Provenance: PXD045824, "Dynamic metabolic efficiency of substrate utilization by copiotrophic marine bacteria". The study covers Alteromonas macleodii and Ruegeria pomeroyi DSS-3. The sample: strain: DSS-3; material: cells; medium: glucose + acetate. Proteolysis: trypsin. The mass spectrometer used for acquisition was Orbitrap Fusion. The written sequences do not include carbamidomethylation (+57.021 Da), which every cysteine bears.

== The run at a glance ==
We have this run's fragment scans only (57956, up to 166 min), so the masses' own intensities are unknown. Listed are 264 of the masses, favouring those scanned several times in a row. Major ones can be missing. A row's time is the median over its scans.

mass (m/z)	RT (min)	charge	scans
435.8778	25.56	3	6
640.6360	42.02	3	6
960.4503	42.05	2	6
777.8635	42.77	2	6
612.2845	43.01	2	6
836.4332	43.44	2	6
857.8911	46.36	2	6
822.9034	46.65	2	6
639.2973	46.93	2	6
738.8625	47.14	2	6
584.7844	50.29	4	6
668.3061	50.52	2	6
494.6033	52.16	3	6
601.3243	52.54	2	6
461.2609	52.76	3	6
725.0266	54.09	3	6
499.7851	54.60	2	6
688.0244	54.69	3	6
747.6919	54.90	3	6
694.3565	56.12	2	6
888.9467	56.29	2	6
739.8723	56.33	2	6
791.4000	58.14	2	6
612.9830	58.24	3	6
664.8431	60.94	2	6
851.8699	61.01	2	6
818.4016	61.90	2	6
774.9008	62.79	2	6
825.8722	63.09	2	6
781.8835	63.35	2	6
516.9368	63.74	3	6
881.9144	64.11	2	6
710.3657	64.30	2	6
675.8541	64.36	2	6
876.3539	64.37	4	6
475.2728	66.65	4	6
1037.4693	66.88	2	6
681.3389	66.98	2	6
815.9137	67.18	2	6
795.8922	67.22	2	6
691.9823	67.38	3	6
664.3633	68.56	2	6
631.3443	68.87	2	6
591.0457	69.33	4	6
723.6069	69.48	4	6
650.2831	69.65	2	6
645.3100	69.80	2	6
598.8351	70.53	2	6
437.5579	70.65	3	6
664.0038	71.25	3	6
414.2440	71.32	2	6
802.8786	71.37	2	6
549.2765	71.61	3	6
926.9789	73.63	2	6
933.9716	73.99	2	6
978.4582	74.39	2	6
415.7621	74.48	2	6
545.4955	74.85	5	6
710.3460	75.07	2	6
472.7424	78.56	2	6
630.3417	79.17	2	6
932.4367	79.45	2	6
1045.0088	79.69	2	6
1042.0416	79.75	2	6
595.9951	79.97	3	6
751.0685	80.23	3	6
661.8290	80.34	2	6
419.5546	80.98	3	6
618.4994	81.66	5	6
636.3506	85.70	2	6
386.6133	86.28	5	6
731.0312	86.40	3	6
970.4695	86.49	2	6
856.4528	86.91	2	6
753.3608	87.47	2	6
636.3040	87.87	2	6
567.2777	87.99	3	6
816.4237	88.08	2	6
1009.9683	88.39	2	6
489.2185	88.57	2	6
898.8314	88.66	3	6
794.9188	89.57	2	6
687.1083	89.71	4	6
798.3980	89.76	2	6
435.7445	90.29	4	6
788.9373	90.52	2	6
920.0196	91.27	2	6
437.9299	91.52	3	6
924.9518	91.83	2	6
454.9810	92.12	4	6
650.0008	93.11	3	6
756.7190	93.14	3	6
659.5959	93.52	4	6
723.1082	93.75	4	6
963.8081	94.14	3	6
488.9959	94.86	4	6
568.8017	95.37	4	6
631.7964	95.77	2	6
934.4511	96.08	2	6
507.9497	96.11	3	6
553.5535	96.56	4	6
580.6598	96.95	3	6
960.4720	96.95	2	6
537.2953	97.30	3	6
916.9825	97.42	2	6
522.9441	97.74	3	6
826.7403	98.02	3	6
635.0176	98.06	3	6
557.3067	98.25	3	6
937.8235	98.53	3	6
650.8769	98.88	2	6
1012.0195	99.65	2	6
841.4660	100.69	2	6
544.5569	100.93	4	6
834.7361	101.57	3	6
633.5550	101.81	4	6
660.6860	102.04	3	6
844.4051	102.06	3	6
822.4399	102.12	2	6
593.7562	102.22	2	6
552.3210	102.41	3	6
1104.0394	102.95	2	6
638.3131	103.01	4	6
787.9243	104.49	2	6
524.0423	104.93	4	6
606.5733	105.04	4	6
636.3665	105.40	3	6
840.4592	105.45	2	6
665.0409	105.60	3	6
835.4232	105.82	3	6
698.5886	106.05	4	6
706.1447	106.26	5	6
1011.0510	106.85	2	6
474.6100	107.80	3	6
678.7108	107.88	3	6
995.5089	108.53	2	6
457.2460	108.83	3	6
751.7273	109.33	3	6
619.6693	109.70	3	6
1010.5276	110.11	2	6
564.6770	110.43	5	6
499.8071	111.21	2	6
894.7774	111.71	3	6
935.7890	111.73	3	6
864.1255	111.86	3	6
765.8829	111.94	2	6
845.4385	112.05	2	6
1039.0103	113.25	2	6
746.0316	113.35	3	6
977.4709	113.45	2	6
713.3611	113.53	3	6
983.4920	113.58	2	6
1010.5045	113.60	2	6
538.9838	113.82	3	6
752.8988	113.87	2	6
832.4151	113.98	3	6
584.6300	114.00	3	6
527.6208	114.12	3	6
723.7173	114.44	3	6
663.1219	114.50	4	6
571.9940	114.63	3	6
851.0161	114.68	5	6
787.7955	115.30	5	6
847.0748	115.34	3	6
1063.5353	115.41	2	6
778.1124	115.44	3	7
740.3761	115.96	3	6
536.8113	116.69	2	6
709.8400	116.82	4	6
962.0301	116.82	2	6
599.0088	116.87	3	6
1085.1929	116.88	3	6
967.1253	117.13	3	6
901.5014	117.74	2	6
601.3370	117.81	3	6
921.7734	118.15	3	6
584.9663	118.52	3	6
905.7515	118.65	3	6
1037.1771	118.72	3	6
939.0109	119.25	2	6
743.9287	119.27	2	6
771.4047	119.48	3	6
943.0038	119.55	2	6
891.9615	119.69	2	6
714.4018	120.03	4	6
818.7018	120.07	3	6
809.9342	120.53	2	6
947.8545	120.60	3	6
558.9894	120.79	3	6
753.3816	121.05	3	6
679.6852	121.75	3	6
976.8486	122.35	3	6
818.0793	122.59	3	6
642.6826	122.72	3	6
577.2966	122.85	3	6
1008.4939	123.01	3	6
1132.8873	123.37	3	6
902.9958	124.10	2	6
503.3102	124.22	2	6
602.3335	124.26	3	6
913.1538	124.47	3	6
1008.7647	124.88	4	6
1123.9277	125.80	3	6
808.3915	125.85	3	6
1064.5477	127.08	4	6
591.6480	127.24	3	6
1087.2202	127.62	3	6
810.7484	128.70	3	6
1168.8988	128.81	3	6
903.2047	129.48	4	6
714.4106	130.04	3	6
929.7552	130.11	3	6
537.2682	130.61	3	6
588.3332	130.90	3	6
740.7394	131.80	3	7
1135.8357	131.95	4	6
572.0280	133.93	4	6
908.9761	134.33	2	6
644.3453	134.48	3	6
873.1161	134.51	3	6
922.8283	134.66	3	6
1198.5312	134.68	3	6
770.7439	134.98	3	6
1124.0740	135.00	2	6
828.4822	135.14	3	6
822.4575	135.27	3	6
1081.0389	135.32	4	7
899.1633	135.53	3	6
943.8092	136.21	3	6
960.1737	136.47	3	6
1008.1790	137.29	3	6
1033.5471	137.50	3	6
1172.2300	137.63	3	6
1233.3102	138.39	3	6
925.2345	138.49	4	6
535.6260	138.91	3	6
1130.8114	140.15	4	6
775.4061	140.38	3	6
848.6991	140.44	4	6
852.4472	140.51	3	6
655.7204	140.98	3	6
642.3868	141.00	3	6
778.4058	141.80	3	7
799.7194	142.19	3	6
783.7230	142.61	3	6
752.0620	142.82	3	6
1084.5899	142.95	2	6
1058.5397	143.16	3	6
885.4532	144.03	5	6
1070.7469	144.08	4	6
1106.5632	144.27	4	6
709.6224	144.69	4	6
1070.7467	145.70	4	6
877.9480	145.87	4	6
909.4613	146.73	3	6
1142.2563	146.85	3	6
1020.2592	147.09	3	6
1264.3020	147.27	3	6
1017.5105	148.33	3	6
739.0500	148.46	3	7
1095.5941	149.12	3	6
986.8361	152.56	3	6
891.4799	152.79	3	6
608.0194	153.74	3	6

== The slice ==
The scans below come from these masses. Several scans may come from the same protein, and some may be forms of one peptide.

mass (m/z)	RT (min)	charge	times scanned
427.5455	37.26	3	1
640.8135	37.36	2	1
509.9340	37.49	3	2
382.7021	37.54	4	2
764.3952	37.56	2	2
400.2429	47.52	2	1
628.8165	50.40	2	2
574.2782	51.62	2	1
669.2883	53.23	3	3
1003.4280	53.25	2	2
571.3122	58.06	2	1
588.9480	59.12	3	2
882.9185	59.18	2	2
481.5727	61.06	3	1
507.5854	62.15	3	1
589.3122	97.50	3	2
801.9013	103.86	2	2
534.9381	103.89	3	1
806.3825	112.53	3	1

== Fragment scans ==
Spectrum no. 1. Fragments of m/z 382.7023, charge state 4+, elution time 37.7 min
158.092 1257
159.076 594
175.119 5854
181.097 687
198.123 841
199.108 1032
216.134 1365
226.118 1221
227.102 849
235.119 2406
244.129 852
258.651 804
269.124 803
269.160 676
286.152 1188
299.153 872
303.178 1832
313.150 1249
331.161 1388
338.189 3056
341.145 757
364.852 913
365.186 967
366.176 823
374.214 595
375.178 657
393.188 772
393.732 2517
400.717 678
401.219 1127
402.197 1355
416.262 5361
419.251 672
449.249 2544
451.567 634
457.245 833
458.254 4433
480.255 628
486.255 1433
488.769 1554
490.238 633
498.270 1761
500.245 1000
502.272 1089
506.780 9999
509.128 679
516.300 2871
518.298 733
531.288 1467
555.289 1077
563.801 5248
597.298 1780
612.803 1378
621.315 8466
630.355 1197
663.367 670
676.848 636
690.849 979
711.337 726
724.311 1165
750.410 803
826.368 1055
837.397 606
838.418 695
Ions assigned:
175.119: y1
303.178: y2
416.262: y3
531.288: y4
630.355: y5
393.732: y6++
458.254: y7++
506.780: y8++
338.189: y8+++
563.801: y9++
621.315: y10++
457.245: y11+++
486.255: y12+++
159.076: b2
402.197: b4
158.092: y1-NH3
286.152: y2-NH3
449.249: y7-H2O++
498.270: y8-NH3++
555.289: y9-NH3++
612.803: y10-NH3++
676.848: y11-NH3++
269.160: b3-H2O
198.123: int. SK-H2O
199.108: int. PE-CO
216.134: int. SK
227.102: int. PE
244.129: int. KD
313.150: int. SKD-H2O
331.161: int. SKD
341.145: int. NPE
500.245: int. ERVD
597.298: int. PERVD
Leading candidate: ASKDNPERVDLQR
Match confidence: almost certain, 99%
Protein: Lipoprotein, putative (SPO3094, Q5LNV9)
Likely interfering peptide: SHRNDGGLIAGAQAR/4 at m/z 381.45, with y3 374.214, y5 502.272, b7 724.311, b8 837.397

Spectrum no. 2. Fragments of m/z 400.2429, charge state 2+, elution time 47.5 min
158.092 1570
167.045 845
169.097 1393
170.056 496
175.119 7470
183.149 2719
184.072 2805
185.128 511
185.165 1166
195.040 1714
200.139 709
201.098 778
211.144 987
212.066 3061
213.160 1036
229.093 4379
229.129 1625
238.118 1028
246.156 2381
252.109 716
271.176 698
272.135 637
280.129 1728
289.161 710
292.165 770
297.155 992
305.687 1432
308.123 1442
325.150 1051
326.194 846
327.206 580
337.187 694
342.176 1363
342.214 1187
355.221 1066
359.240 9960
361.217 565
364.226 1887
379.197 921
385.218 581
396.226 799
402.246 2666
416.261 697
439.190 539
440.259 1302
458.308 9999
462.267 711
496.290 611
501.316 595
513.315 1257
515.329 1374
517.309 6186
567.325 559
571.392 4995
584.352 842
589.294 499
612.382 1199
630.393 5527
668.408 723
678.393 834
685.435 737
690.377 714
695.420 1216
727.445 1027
Ions assigned:
175.119: y1
246.156: y2
359.240: y3
458.308: y4
571.392: y5
685.435: y6
229.093: b2
342.176: b3
158.092: y1-NH3
229.129: y2-NH3
342.214: y3-NH3
668.408: y6-NH3
212.066: b2-NH3
325.150: b3-NH3
201.098: a2
185.128: int. LA
185.165: int. LV-CO
213.160: int. LV
Leading candidate: NNLVLAR
Match confidence: almost certain, 99%
Protein: Lipoprotein, putative (SPO3094, Q5LNV9)

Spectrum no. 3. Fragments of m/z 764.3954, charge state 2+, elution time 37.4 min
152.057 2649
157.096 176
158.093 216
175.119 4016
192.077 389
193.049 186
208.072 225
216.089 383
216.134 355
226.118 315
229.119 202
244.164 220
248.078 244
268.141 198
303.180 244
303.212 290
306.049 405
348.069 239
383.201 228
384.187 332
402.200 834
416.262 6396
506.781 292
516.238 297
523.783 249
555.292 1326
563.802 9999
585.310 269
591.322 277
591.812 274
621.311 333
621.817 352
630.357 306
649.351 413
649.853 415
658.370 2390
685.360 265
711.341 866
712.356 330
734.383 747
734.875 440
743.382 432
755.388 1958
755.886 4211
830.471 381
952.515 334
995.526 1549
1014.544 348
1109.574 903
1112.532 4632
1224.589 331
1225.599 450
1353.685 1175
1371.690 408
The same neutral mass as scan 1, at another charge and at about the same time. Recurring here: that scan's b4, y1, y2, y3, y5, y8++, y9++ and y10++.
Ions assigned:
175.119: y1
303.180: y2
416.262: y3
630.357: y5
506.781: y8++
563.802: y9++
621.311: y10++
685.360: y11++
402.200: b4
516.238: b5
1112.532: b10
1225.599: b11
1353.685: b12
158.093: y1-NH3
995.526: y8-NH3
1109.574: y9-NH3
555.292: y9-NH3++
1224.589: y10-NH3
384.187: b4-H2O
755.388: p-H2O++
755.886: p-NH3++
216.134: int. SK
229.119: int. DL
383.201: int. PER
621.817: y10++ iso1
Leading candidate: ASKDNPERVDLQR
Match confidence: almost certain, 99%
Protein: Lipoprotein, putative (SPO3094, Q5LNV9)

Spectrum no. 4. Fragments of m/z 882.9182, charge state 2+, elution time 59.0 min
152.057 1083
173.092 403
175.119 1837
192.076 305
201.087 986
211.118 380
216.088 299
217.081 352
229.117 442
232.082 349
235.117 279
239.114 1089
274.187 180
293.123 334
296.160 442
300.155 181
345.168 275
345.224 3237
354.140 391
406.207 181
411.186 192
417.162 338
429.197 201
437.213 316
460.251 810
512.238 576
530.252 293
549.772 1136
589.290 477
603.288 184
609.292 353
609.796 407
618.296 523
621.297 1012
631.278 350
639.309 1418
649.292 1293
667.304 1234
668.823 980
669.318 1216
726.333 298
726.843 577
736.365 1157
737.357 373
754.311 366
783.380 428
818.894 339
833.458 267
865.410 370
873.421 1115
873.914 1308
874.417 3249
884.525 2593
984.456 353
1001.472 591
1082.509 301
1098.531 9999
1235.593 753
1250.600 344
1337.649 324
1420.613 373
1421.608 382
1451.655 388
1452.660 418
Ions assigned:
175.119: y1
274.187: y2
345.224: y3
460.251: y4
589.290: y5
736.365: y6
873.421: y7
437.213: y7++
1001.472: y8
1098.531: y9
549.772: y9++
1235.593: y10
618.296: y10++
668.823: y11++
1451.655: y12
726.333: y12++
201.087: b2
429.197: b4
667.304: b6
1420.613: b12
984.456: y8-NH3
609.292: y10-H2O++
296.160: b3-H2O
411.186: b4-H2O
512.238: b5-H2O
649.292: b6-H2O
173.092: a2
639.309: a6
873.914: p-H2O++
211.118: int. TH-CO
217.081: int. DT
229.117: int. ID
235.117: int. HP
239.114: int. TH
300.155: int. AID
354.140: int. DTH
754.311: int. PQHFED
609.796: y10-H2O++ iso1
669.318: y11++ iso1
1421.608: b12 iso1
1452.660: y12 iso1
Leading candidate: EAIDTHPQHFEDAVR
Match confidence: almost certain, 99%
Protein: Lipoprotein, putative (SPO3094, Q5LNV9)

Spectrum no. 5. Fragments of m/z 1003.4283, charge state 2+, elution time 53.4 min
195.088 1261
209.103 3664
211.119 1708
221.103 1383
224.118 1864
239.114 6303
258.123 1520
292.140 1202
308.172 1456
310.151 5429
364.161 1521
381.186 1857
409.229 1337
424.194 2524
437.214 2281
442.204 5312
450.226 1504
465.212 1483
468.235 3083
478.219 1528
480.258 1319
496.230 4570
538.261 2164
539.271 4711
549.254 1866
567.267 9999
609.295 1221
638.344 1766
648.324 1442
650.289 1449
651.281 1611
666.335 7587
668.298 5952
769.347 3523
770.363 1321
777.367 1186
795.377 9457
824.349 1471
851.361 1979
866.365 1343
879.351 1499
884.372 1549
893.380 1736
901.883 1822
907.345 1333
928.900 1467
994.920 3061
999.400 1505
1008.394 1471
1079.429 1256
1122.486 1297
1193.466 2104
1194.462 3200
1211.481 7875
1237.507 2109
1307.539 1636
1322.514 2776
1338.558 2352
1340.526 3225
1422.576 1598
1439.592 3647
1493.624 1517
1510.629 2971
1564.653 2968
Ions assigned:
442.204: y4
668.298: y6
769.347: y7
884.372: y8
999.400: y9
1211.481: y11
1340.526: y12
1439.592: y13
1510.629: y14
824.349: y15++
258.123: b2
496.230: b4
567.267: b5
666.335: b6
795.377: b7
1122.486: b10
1237.507: b11
1338.558: b12
1564.653: b14
851.361: b15++
901.883: b16++
424.194: y4-H2O
650.289: y6-H2O
866.365: y8-H2O
1193.466: y11-H2O
1194.462: y11-NH3
1322.514: y12-H2O
1422.576: y13-NH3
478.219: b4-H2O
549.254: b5-H2O
648.324: b6-H2O
777.367: b7-H2O
468.235: a4
539.271: a5
638.344: a6
994.920: p-NH3++
209.103: int. HA
211.119: int. TH-CO
221.103: int. TH-H2O
239.114: int. TH
292.140: int. ATH-H2O
308.172: int. HAV
310.151: int. ATH
364.161: int. PEH
381.186: int. ATHA
437.214: int. HAVE
465.212: int. TPEH
Leading candidate: WATHAVEPDDDTPEHTAN
Match confidence: highly likely, 90%
Also possible: AWTHAVEPDDDTPEHTAN, less likely, 5%
The order of two neighbouring residues is in doubt.
Protein: PH adaption potassium efflux system protein PhaG (phaG, Q5LPF0)

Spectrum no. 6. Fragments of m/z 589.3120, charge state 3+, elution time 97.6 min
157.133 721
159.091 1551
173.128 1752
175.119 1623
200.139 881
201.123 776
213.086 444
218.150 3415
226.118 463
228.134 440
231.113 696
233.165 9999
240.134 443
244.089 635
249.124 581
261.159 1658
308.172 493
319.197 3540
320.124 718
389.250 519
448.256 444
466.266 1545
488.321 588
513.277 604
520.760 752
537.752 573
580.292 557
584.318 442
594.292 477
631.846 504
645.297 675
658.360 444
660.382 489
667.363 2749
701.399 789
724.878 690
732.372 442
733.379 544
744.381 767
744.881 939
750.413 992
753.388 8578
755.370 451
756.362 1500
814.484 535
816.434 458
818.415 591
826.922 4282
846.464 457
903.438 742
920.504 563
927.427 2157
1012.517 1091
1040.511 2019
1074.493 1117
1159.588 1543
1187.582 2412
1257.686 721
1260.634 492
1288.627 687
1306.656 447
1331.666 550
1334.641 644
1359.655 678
Ions assigned:
218.150: y2
319.197: y3
466.266: y4
750.413: y7
631.846: y11++
667.363: y12++
724.878: y13++
753.388: y14++
826.922: y15++
261.159: b2
1187.582: b11
594.292: b11++
200.139: y2-H2O
201.123: y2-NH3
448.256: y4-H2O
658.360: y12-H2O++
744.381: y14-H2O++
744.881: y14-NH3++
818.415: y15-NH3++
233.165: a2
1159.588: a11
228.134: int. NL
231.113: int. FT-H2O
249.124: int. FT
320.124: int. FGD
513.277: int. IRQD
Leading candidate: LFGDAIRQDGNLFTAK
Match confidence: almost certain, 99%
Protein: Lipoprotein, putative (SPO3094, Q5LNV9)

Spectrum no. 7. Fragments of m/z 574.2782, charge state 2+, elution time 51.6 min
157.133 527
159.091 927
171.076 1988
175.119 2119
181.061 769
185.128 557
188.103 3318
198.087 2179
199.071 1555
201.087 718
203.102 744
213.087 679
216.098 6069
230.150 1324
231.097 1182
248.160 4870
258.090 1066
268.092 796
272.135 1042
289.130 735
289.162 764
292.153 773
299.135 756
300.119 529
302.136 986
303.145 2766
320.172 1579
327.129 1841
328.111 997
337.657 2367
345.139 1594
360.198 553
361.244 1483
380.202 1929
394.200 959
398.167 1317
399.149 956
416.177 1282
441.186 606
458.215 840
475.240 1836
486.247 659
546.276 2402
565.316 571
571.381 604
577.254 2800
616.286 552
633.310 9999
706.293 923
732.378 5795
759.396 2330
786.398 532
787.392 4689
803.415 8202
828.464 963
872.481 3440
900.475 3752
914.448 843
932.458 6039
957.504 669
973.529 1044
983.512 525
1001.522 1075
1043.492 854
Ions assigned:
175.119: y1
289.162: y2
475.240: y3
546.276: y4
633.310: y5
732.378: y6
803.415: y7
932.458: y8
216.098: b2
345.139: b3
416.177: b4
272.135: y2-NH3
458.215: y3-NH3
616.286: y5-NH3
914.448: y8-H2O
198.087: b2-H2O
199.071: b2-NH3
327.129: b3-H2O
328.111: b3-NH3
398.167: b4-H2O
399.149: b4-NH3
188.103: a2
201.087: int. EA
203.102: int. TE-CO
213.087: int. TE-H2O
231.097: int. TE
302.136: int. TEA
159.091: immonium W
Leading candidate: NTEAVSAWNR
Match confidence: almost certain, 99%
Protein: Lipoprotein, putative (SPO3094, Q5LNV9)
Likely interfering peptide: YRPCPLLTK/2 at m/z 574.32, with y2 248.160, b2 320.172, y3 361.244, y5 571.381, b4 577.254, b6 787.392, y7 828.464, b7 900.475, b8 1001.522

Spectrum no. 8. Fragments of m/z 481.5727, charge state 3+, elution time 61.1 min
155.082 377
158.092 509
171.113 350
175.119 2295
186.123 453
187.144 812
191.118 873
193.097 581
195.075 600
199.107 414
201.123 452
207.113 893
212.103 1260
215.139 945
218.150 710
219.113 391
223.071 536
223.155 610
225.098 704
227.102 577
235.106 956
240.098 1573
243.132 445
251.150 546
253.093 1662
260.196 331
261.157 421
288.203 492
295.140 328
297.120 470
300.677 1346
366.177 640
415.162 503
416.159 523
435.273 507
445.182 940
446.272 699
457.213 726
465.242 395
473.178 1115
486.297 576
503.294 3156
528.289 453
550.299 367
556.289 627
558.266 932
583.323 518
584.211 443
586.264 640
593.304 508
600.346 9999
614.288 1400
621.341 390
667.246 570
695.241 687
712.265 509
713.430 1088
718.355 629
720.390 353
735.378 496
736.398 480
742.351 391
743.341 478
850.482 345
Ions assigned:
175.119: y1
288.203: y2
446.272: y4
503.294: y5
600.346: y6
300.677: y6++
713.430: y7
850.482: y8
593.304: y11++
158.092: y1-NH3
186.123: y3-H2O++
583.323: y6-NH3
240.098: b2-H2O
297.120: b3-H2O
712.265: b6-H2O
155.082: int. PG
187.144: int. TL-CO
212.103: int. PGG
215.139: int. TL
223.155: int. HL-CO
225.098: int. DH-CO
251.150: int. HL
253.093: int. DH
366.177: int. DHL
416.159: int. YDH
473.178: int. GYDH
Leading candidate: EQGYDHLPGGTLR
Match confidence: almost certain, 99%
Protein: Long-chain-fatty-acid--CoA ligase, putative (SPO0778, Q5LVC4)

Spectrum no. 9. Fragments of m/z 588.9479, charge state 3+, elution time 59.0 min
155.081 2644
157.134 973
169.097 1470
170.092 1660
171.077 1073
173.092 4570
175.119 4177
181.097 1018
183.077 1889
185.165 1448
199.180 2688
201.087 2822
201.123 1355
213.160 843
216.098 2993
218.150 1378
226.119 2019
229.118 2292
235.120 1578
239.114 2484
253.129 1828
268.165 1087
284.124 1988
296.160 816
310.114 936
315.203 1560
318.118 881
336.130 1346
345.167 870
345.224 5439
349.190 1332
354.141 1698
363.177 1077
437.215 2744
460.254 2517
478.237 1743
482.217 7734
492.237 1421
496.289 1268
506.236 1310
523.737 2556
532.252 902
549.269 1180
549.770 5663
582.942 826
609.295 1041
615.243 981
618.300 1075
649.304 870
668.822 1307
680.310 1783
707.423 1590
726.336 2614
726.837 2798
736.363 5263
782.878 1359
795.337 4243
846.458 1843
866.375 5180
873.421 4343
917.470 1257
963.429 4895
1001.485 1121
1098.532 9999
Same neutral mass as scan 4, in a different charge state and at about the same time. Recurring here: scan 4's y7, y7++, y8, y9, y9++, y10++, y11++ and y12++.
Ions assigned:
175.119: y1
345.224: y3
460.254: y4
736.363: y6
873.421: y7
437.215: y7++
1001.485: y8
1098.532: y9
549.770: y9++
618.300: y10++
668.822: y11++
726.336: y12++
782.878: y13++
201.087: b2
492.237: y8-H2O++
609.295: y10-H2O++
183.077: b2-H2O
296.160: b3-H2O
506.236: b9-H2O++
173.092: a2
582.942: p-H2O+++
201.123: int. ID-CO
226.119: int. PQ
229.118: int. ID
235.120: int. HP
239.114: int. TH
336.130: int. DTH-H2O
354.141: int. DTH
363.177: int. HPQ
726.837: y12++ iso1
Leading candidate: EAIDTHPQHFEDAVR
Match confidence: almost certain, 99%
Protein: Lipoprotein, putative (SPO3094, Q5LNV9)
Likely interfering peptide: GGTPADMAEMAK/2 at m/z 589.76, with b3 216.098, y2 218.150, y3 349.190, y5 549.269, y6 680.310, y7 795.337, y8 866.375, y9 963.429

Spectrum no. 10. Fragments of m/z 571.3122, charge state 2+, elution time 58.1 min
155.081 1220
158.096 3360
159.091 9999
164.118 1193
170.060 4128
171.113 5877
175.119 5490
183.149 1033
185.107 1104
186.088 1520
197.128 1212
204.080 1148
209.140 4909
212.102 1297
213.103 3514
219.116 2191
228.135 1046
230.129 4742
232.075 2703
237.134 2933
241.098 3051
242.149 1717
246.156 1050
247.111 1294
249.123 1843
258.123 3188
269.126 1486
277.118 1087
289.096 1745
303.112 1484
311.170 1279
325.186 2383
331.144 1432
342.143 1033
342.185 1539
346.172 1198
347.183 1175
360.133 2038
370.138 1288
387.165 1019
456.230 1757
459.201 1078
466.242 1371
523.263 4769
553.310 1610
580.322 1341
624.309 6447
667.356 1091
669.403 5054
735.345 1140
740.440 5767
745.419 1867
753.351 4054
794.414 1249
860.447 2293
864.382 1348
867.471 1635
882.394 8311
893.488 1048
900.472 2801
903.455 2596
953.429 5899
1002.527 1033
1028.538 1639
Ions assigned:
175.119: y1
246.156: y2
669.403: y6
740.440: y7
900.472: y8
1028.538: y10
171.113: b2
242.149: b3
553.310: y5-NH3
Leading candidate: LGACAVPINAR
Match confidence: almost certain, 99%
Protein: Long-chain-fatty-acid--CoA ligase, putative (SPO0778, Q5LVC4)
Likely interfering peptide: WAEETGGSFR/2 at m/z 570.26, with b2 258.123, b3 387.165, y4 466.242, y5 523.263, y6 624.309, y7 753.351, y8 882.394, y9 953.429

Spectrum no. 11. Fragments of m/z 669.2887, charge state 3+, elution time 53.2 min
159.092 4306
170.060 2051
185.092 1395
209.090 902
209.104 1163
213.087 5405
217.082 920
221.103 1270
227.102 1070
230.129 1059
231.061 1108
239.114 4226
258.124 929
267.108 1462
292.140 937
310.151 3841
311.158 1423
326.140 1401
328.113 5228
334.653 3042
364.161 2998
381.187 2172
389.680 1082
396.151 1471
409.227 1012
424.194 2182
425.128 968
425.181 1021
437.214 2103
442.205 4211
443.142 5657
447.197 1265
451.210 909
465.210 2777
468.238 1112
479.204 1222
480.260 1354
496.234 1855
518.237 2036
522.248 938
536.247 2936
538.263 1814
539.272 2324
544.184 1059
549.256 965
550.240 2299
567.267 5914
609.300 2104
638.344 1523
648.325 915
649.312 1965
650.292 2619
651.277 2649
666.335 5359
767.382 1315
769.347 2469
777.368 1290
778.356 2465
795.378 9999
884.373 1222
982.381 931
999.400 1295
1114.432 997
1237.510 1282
The same neutral mass as scan 5, in a different charge state and at about the same time. Shared peaks include scan 5's b5, b6, b7, b11, y4, y7, y8 and y9.
Ions assigned:
442.205: y4
334.653: y6++
769.347: y7
884.373: y8
999.400: y9
1114.432: y10
258.124: b2
496.234: b4
567.267: b5
666.335: b6
795.378: b7
1237.510: b11
424.194: y4-H2O
425.181: y4-NH3
650.292: y6-H2O
651.277: y6-NH3
326.140: y6-NH3++
982.381: y9-NH3
549.256: b5-H2O
648.325: b6-H2O
777.368: b7-H2O
230.129: a2
468.238: a4
539.272: a5
638.344: a6
767.382: a7
185.092: int. PD-CO
209.090: int. EP-H2O
209.104: int. HA
213.087: int. PD
217.082: int. DT
221.103: int. TH-H2O
227.102: int. EP
231.061: int. DD
239.114: int. TH
267.108: int. EH
292.140: int. ATH-H2O
310.151: int. ATH
328.113: int. PDD
364.161: int. PEH
381.187: int. ATHA
437.214: int. HAVE
443.142: int. PDDD
465.210: int. TPEH
536.247: int. PEHTA
544.184: int. PDDDT
159.092: immonium W
Leading candidate: WATHAVEPDDDTPEHTAN
Match confidence: almost certain, 99%
Protein: PH adaption potassium efflux system protein PhaG (phaG, Q5LPF0)

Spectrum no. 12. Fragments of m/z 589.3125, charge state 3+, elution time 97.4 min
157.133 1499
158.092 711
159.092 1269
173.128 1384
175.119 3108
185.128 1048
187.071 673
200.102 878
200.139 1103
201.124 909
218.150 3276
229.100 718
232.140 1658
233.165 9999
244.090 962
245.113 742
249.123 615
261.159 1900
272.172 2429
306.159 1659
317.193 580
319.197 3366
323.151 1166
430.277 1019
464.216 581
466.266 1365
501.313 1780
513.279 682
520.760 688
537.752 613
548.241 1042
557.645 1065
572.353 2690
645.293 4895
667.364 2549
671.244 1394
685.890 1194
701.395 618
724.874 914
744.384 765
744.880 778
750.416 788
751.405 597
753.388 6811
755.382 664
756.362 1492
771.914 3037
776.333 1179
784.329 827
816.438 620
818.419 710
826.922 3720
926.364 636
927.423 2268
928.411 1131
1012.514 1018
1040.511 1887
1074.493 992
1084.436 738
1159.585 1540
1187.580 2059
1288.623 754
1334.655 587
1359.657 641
The same precursor as scan 6 and at about the same time. The peaks in common include that scan's y2, y3, y4, y7, y12++, y13++, y14++ and y15++.
Ions assigned:
218.150: y2
319.197: y3
466.266: y4
750.416: y7
667.364: y12++
724.874: y13++
753.388: y14++
826.922: y15++
261.159: b2
1187.580: b11
200.139: y2-H2O
201.124: y2-NH3
744.384: y14-H2O++
744.880: y14-NH3++
233.165: a2
1159.585: a11
244.090: int. GDA
513.279: int. IRQD
Leading candidate: LFGDAIRQDGNLFTAK
Match confidence: almost certain, 99%
Protein: Lipoprotein, putative (SPO3094, Q5LNV9)
Likely interfering peptide: MTHDDAIADNLAALAAR/3 at m/z 590.29, with y1 175.119, y3 317.193, y4 430.277, y5 501.313, y6 572.353, b6 671.244, b7 784.329, b10 1084.436

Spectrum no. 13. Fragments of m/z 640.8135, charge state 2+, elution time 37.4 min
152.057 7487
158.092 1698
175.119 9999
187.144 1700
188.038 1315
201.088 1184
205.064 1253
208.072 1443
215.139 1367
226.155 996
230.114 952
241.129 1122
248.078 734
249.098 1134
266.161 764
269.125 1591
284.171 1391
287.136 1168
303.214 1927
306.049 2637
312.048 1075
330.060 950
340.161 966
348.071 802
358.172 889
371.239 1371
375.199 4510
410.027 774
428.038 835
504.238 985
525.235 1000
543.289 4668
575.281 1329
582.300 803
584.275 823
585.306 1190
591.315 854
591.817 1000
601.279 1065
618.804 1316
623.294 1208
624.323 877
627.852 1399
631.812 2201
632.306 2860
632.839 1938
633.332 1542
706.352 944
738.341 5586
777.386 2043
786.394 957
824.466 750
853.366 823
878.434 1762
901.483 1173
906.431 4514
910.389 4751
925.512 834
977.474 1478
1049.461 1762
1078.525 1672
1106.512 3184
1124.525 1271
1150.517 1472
Ions assigned:
175.119: y1
375.199: y3
504.238: y4
575.281: y5
738.341: y6
853.366: y7
910.389: y8
584.275: y10++
215.139: b2
371.239: b3
543.289: b5
706.352: b6
777.386: b7
906.431: b8
977.474: b9
1106.512: b10
158.092: y1-NH3
287.136: y2-NH3
358.172: y3-NH3
1049.461: y9-NH3
525.235: y9-NH3++
1150.517: y10-NH3
187.144: a2
878.434: a8
631.812: p-H2O++
632.306: p-NH3++
201.088: int. AE
Leading candidate: LTRGDYAEAER
Match confidence: almost certain, 99%
Protein: Lipoprotein, putative (SPO3094, Q5LNV9)

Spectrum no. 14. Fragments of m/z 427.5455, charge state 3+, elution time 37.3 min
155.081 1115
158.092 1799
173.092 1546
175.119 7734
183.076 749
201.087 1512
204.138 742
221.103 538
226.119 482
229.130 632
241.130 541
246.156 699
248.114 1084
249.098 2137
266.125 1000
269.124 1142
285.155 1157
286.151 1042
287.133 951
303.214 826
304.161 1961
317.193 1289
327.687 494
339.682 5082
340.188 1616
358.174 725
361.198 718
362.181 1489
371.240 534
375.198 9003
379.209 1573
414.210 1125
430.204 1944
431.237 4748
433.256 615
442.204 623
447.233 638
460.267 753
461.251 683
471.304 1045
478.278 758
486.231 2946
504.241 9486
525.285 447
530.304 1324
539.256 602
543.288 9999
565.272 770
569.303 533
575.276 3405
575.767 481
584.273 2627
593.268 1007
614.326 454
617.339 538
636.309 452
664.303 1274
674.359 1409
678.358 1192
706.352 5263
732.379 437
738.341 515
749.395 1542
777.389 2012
The same neutral mass as scan 13, in a different charge state and at about the same time. The peaks in common include that scan's b6, b7, y1, y3, y4, y5, y6 and y10++.
Ions assigned:
175.119: y1
304.161: y2
375.198: y3
504.241: y4
575.276: y5
738.341: y6
584.273: y10++
371.240: b3
543.288: b5
706.352: b6
777.389: b7
158.092: y1-NH3
286.151: y2-H2O
287.133: y2-NH3
358.174: y3-NH3
486.231: y4-H2O
678.358: a6
749.395: a7
173.092: int. AE-CO
183.076: int. AE-H2O
201.087: int. AE
430.204: int. TRGD
Leading candidate: LTRGDYAEAER
Match confidence: almost certain, 99%
Protein: Lipoprotein, putative (SPO3094, Q5LNV9)
Likely interfering peptide: QHLVQGSVNAAR/3 at m/z 427.23, with y2 246.156, b2 266.125, y3 317.193, b3 379.209, y4 431.237, b4 478.278, y5 530.304, y6 617.339, y7 674.359

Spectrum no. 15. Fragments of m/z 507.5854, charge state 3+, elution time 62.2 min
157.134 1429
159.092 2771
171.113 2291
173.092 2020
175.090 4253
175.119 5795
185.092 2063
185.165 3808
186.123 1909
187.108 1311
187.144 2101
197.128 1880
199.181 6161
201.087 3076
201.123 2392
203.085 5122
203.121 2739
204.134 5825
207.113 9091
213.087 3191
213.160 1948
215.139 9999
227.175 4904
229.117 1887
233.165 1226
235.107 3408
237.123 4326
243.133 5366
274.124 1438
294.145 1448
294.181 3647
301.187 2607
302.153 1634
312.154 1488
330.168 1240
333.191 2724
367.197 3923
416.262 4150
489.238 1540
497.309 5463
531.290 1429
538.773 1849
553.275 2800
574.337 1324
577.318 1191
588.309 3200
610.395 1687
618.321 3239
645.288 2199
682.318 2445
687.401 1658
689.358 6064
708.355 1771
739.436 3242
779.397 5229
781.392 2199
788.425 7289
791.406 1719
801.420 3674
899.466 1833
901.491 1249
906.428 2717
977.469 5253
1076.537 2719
Ions assigned:
333.191: y2
791.406: y6
906.428: y7
977.469: y8
489.238: y8++
1076.537: y9
538.773: y9++
243.133: b2
215.139: a2
159.092: immonium W
Leading candidate: LEAMVADSNKEWK
Match confidence: almost certain, 99%
Protein: Lipoprotein, putative (SPO3094, Q5LNV9)
Likely interfering peptide: LCEIPVGPK/2 at m/z 506.78, with b2 274.124, y3 301.187, y5 497.309, y6 610.395, y7 739.436, y8 899.466

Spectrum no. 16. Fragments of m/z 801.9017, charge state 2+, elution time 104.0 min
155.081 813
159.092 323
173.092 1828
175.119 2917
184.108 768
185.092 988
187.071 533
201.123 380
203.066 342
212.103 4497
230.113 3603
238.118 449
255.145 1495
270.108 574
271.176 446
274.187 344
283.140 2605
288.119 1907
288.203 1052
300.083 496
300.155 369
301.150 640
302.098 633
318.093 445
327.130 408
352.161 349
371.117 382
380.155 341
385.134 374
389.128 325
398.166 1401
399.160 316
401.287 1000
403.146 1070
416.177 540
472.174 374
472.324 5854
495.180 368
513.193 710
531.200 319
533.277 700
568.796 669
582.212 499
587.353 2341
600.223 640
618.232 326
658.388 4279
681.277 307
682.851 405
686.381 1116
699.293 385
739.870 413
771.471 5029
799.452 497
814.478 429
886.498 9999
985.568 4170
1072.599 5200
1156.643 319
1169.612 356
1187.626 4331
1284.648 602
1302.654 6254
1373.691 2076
Ions assigned:
175.119: y1
288.203: y2
401.287: y3
472.324: y4
587.353: y5
658.388: y6
771.471: y7
886.498: y8
985.568: y9
1072.599: y10
1187.626: y11
1302.654: y12
1373.691: y13
230.113: b3
301.150: b4
416.177: b5
531.200: b6
618.232: b7
271.176: y2-NH3
1169.612: y11-H2O
1284.648: y12-H2O
212.103: b3-H2O
283.140: b4-H2O
398.166: b5-H2O
513.193: b6-H2O
600.223: b7-H2O
699.293: b8-H2O
155.081: int. AT-H2O
173.092: int. AT
187.071: int. AD
203.066: int. DS
270.108: int. TAD-H2O
288.119: int. TAD
300.083: int. DDS-H2O
300.155: int. DLA
302.098: int. ADD
318.093: int. DDS
389.128: int. ADDS
403.146: int. TADD
Leading candidate: GATADDSVDLADALIR
Match confidence: almost certain, 99%
Protein: Lipoprotein, putative (SPO3094, Q5LNV9)

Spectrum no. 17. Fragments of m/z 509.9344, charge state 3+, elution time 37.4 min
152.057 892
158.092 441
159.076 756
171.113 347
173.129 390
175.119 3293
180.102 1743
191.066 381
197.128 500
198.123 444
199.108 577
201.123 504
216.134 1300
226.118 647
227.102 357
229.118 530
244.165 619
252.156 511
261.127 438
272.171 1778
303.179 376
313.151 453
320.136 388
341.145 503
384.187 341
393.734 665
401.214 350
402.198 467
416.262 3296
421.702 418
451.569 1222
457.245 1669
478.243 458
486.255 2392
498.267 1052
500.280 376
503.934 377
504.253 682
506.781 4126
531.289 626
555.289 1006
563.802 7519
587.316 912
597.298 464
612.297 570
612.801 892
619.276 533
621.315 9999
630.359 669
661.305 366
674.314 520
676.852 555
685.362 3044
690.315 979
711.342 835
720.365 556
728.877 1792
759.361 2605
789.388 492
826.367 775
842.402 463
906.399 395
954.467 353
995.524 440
Same neutral mass as scan 1, at another charge and at about the same time. Recurring here: scan 1's y4, y5, y6++, y8++, y9++, y10++, y11+++ and y12+++.
Ions assigned:
175.119: y1
303.179: y2
416.262: y3
531.289: y4
630.359: y5
393.734: y6++
506.781: y8++
563.802: y9++
621.315: y10++
685.362: y11++
457.245: y11+++
728.877: y12++
486.255: y12+++
159.076: b2
402.198: b4
158.092: y1-NH3
995.524: y8-NH3
498.267: y8-NH3++
555.289: y9-NH3++
612.801: y10-NH3++
676.852: y11-NH3++
720.365: y12-NH3++
384.187: b4-H2O
503.934: p-H2O+++
504.253: p-NH3+++
198.123: int. SK-H2O
199.108: int. PE-CO
201.123: int. DL-CO
216.134: int. SK
227.102: int. PE
229.118: int. DL
341.145: int. NPE
597.298: int. PERVD
Leading candidate: ASKDNPERVDLQR
Match confidence: almost certain, 99%
Protein: Lipoprotein, putative (SPO3094, Q5LNV9)

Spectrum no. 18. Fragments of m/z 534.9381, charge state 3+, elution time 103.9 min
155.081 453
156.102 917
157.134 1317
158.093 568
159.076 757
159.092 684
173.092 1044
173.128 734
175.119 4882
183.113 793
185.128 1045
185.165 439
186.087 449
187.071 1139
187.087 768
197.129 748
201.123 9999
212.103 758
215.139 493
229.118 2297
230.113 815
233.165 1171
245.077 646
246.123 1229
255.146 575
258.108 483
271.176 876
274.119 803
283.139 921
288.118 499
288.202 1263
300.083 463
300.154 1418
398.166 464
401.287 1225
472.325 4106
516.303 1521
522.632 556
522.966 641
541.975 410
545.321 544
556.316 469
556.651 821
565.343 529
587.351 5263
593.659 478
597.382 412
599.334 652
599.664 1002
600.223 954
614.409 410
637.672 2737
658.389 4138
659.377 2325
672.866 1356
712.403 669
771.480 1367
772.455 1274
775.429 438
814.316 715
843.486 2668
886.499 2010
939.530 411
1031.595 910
Same neutral mass as scan 16, at another charge and at about the same time. Recurring here: scan 16's y1, y2, y3, y4, y5, y6, y7 and y8.
Ions assigned:
175.119: y1
288.202: y2
401.287: y3
472.325: y4
587.351: y5
658.389: y6
771.480: y7
886.499: y8
230.113: b3
158.093: y1-NH3
271.176: y2-NH3
212.103: b3-H2O
283.139: b4-H2O
398.166: b5-H2O
600.223: b7-H2O
814.316: b9-H2O
258.108: int. ADA
288.118: int. TAD
300.154: int. DLA
Leading candidate: GATADDSVDLADALIR
Match confidence: almost certain, 99%
Protein: Lipoprotein, putative (SPO3094, Q5LNV9)

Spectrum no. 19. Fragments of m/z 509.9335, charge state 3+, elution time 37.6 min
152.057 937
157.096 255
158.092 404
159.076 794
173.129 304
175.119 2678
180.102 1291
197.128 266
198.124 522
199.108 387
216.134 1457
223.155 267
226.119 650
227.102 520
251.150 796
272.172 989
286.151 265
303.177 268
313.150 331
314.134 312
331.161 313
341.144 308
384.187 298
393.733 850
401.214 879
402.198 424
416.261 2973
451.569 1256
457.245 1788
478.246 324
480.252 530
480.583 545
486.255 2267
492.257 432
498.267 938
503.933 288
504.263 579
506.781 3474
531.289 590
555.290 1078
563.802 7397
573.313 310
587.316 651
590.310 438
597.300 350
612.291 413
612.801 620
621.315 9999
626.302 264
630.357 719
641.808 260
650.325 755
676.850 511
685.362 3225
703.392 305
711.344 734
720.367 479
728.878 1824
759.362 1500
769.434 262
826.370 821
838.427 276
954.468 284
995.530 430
Same neutral mass as scan 1, at another charge and at about the same time. The peaks in common include scan 1's y4, y5, y6++, y8++, y9++, y10++, y11+++ and y12+++.
Ions assigned:
175.119: y1
303.177: y2
416.261: y3
531.289: y4
630.357: y5
393.733: y6++
506.781: y8++
563.802: y9++
621.315: y10++
685.362: y11++
457.245: y11+++
728.878: y12++
486.255: y12+++
159.076: b2
402.198: b4
158.092: y1-NH3
286.151: y2-NH3
769.434: y6-NH3
995.530: y8-NH3
498.267: y8-NH3++
555.290: y9-NH3++
612.801: y10-NH3++
676.850: y11-NH3++
720.367: y12-NH3++
384.187: b4-H2O
503.933: p-H2O+++
504.263: p-NH3+++
198.124: int. SK-H2O
199.108: int. PE-CO
216.134: int. SK
227.102: int. PE
313.150: int. SKD-H2O
331.161: int. SKD
341.144: int. NPE
597.300: int. PERVD
Leading candidate: ASKDNPERVDLQR
Match confidence: almost certain, 99%
Protein: Lipoprotein, putative (SPO3094, Q5LNV9)

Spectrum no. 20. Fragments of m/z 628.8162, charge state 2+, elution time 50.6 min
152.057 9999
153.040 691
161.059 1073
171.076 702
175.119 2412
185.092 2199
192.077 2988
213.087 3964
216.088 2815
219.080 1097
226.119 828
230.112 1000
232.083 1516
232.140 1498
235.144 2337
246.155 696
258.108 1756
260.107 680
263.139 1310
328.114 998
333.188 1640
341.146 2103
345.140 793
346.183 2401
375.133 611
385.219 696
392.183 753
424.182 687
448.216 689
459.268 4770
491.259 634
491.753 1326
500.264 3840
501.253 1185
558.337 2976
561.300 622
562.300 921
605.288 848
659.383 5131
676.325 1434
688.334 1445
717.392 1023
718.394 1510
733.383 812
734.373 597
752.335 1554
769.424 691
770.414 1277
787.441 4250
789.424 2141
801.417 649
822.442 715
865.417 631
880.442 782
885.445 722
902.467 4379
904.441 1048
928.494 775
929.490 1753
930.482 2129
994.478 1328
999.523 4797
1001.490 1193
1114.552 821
Ions assigned:
175.119: y1
232.140: y2
346.183: y3
459.268: y4
558.337: y5
659.383: y6
787.441: y7
902.467: y8
999.523: y9
500.264: y9++
1114.552: y10
258.108: b3
769.424: y7-H2O
770.414: y7-NH3
385.219: y7-H2O++
885.445: y8-NH3
491.259: y9-H2O++
491.753: y9-NH3++
230.112: a3
185.092: int. DP-CO
213.087: int. DP
328.114: int. DPD
341.146: int. PDQ
345.140: int. DQT
Leading candidate: AADPDQTVLNGR
Match confidence: almost certain, 99%
Protein: N-formylglutamate amidohydrolase (hutG, Q5LRD7)

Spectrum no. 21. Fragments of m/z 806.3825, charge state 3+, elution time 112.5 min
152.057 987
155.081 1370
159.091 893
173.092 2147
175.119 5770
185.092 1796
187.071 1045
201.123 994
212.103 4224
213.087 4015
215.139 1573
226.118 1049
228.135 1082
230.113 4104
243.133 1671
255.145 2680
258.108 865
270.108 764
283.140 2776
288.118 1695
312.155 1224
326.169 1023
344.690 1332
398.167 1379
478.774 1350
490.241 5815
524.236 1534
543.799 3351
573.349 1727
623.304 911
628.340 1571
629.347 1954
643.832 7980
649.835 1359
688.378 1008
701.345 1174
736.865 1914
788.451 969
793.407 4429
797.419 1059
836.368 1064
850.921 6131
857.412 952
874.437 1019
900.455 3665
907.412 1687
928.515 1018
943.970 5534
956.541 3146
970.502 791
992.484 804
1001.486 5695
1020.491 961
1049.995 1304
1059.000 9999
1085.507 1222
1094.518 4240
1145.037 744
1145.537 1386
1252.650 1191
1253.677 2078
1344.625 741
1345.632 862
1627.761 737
Ions assigned:
175.119: y1
490.241: y3
643.832: y10++
701.345: y11++
736.865: y12++
793.407: y13++
850.921: y14++
900.455: y15++
943.970: y16++
1001.486: y17++
1059.000: y18++
1094.518: y19++
1145.037: y20++
230.113: b3
1085.507: y8-NH3
992.484: y17-H2O++
1049.995: y18-H2O++
212.103: b3-H2O
283.140: b4-H2O
398.167: b5-H2O
155.081: int. AT-H2O
173.092: int. AT
187.071: int. AD
258.108: int. ADA
270.108: int. TAD-H2O
288.118: int. TAD
159.091: immonium W
1145.537: y20++ iso1
Leading candidate: GATADDSVDLADALIRNNDWER
Match confidence: almost certain, 99%
Protein: Lipoprotein, putative (SPO3094, Q5LNV9)

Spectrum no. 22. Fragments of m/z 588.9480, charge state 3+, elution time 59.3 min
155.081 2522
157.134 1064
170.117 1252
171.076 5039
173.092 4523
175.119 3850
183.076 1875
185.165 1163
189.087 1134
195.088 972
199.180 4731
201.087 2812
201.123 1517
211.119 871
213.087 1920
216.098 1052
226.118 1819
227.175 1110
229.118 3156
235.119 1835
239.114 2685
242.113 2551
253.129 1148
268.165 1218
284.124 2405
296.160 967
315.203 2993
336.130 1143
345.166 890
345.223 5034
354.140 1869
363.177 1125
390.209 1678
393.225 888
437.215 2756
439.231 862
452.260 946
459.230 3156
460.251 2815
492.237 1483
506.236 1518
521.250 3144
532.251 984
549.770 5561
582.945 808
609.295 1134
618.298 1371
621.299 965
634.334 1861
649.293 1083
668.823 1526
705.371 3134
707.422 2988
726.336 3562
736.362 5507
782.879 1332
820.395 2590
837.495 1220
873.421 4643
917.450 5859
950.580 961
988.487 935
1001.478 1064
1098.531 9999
Same precursor as scan 9 and at about the same time. Recurring here: scan 9's y7++, y8, y9, y9++, y10++, y11++, y12++ and y13++.
Ions assigned:
175.119: y1
345.223: y3
460.251: y4
736.362: y6
873.421: y7
437.215: y7++
1001.478: y8
1098.531: y9
549.770: y9++
618.298: y10++
668.823: y11++
726.336: y12++
782.879: y13++
201.087: b2
492.237: y8-H2O++
609.295: y10-H2O++
183.076: b2-H2O
296.160: b3-H2O
649.293: b6-H2O
506.236: b9-H2O++
173.092: a2
582.945: p-H2O+++
201.123: int. ID-CO
211.119: int. TH-CO
226.118: int. PQ
229.118: int. ID
235.119: int. HP
239.114: int. TH
336.130: int. DTH-H2O
354.140: int. DTH
363.177: int. HPQ
Leading candidate: EAIDTHPQHFEDAVR
Match confidence: almost certain, 99%
Protein: Lipoprotein, putative (SPO3094, Q5LNV9)
Likely interfering peptide: TSAPDALMSGAR/2 at m/z 588.79, with b2 189.087, y4 390.209, y5 521.250, y6 634.334, y7 705.371, y8 820.395, y9 917.450, y10 988.487

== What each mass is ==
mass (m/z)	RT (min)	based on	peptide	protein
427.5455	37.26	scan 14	LTRGDYAEAER	Lipoprotein, putative (Q5LNV9)
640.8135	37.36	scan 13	LTRGDYAEAER	Lipoprotein, putative (Q5LNV9)
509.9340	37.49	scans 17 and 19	ASKDNPERVDLQR	Lipoprotein, putative (Q5LNV9)
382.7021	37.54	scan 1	ASKDNPERVDLQR	Lipoprotein, putative (Q5LNV9)
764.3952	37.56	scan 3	ASKDNPERVDLQR	Lipoprotein, putative (Q5LNV9)
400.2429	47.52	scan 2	NNLVLAR	Lipoprotein, putative (Q5LNV9)
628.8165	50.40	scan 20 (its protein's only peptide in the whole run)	AADPDQTVLNGR	hutG (rests on one peptide)
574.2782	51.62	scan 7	NTEAVSAWNR	Lipoprotein, putative (Q5LNV9)
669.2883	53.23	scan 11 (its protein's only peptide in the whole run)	WATHAVEPDDDTPEHTAN	phaG (rests on one peptide)
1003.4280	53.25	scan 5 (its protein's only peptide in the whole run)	WATHAVEPDDDTPEHTAN	phaG (rests on one peptide)
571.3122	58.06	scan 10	LGACAVPINAR	Long-chain-fatty-acid--CoA ligase, putative (Q5LVC4)
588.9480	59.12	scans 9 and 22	EAIDTHPQHFEDAVR	Lipoprotein, putative (Q5LNV9)
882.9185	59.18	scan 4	EAIDTHPQHFEDAVR	Lipoprotein, putative (Q5LNV9)
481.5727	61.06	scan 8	EQGYDHLPGGTLR	Long-chain-fatty-acid--CoA ligase, putative (Q5LVC4)
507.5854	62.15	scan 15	LEAMVADSNKEWK	Lipoprotein, putative (Q5LNV9)
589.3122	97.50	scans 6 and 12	LFGDAIRQDGNLFTAK	Lipoprotein, putative (Q5LNV9)
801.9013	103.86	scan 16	GATADDSVDLADALIR	Lipoprotein, putative (Q5LNV9)
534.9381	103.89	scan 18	GATADDSVDLADALIR	Lipoprotein, putative (Q5LNV9)
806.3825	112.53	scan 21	GATADDSVDLADALIRNNDWER	Lipoprotein, putative (Q5LNV9)

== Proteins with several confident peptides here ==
- Scans 1, 2, 3, 4, 6, 7, 9, 12, 13, 14, 15, 16, 17, 18, 19, 21 and 22: 9 peptides of Lipoprotein, putative (SPO3094, Q5LNV9). These scans cover residues 63-75, 87-96, 102-123, 143-155, 183-216 and 260-274 of its 282 residues.
- Scans 8 and 10: 2 peptides of Long-chain-fatty-acid--CoA ligase, putative (SPO0778, Q5LVC4). These scans cover residues 76-86 and 256-268 of its 496 residues.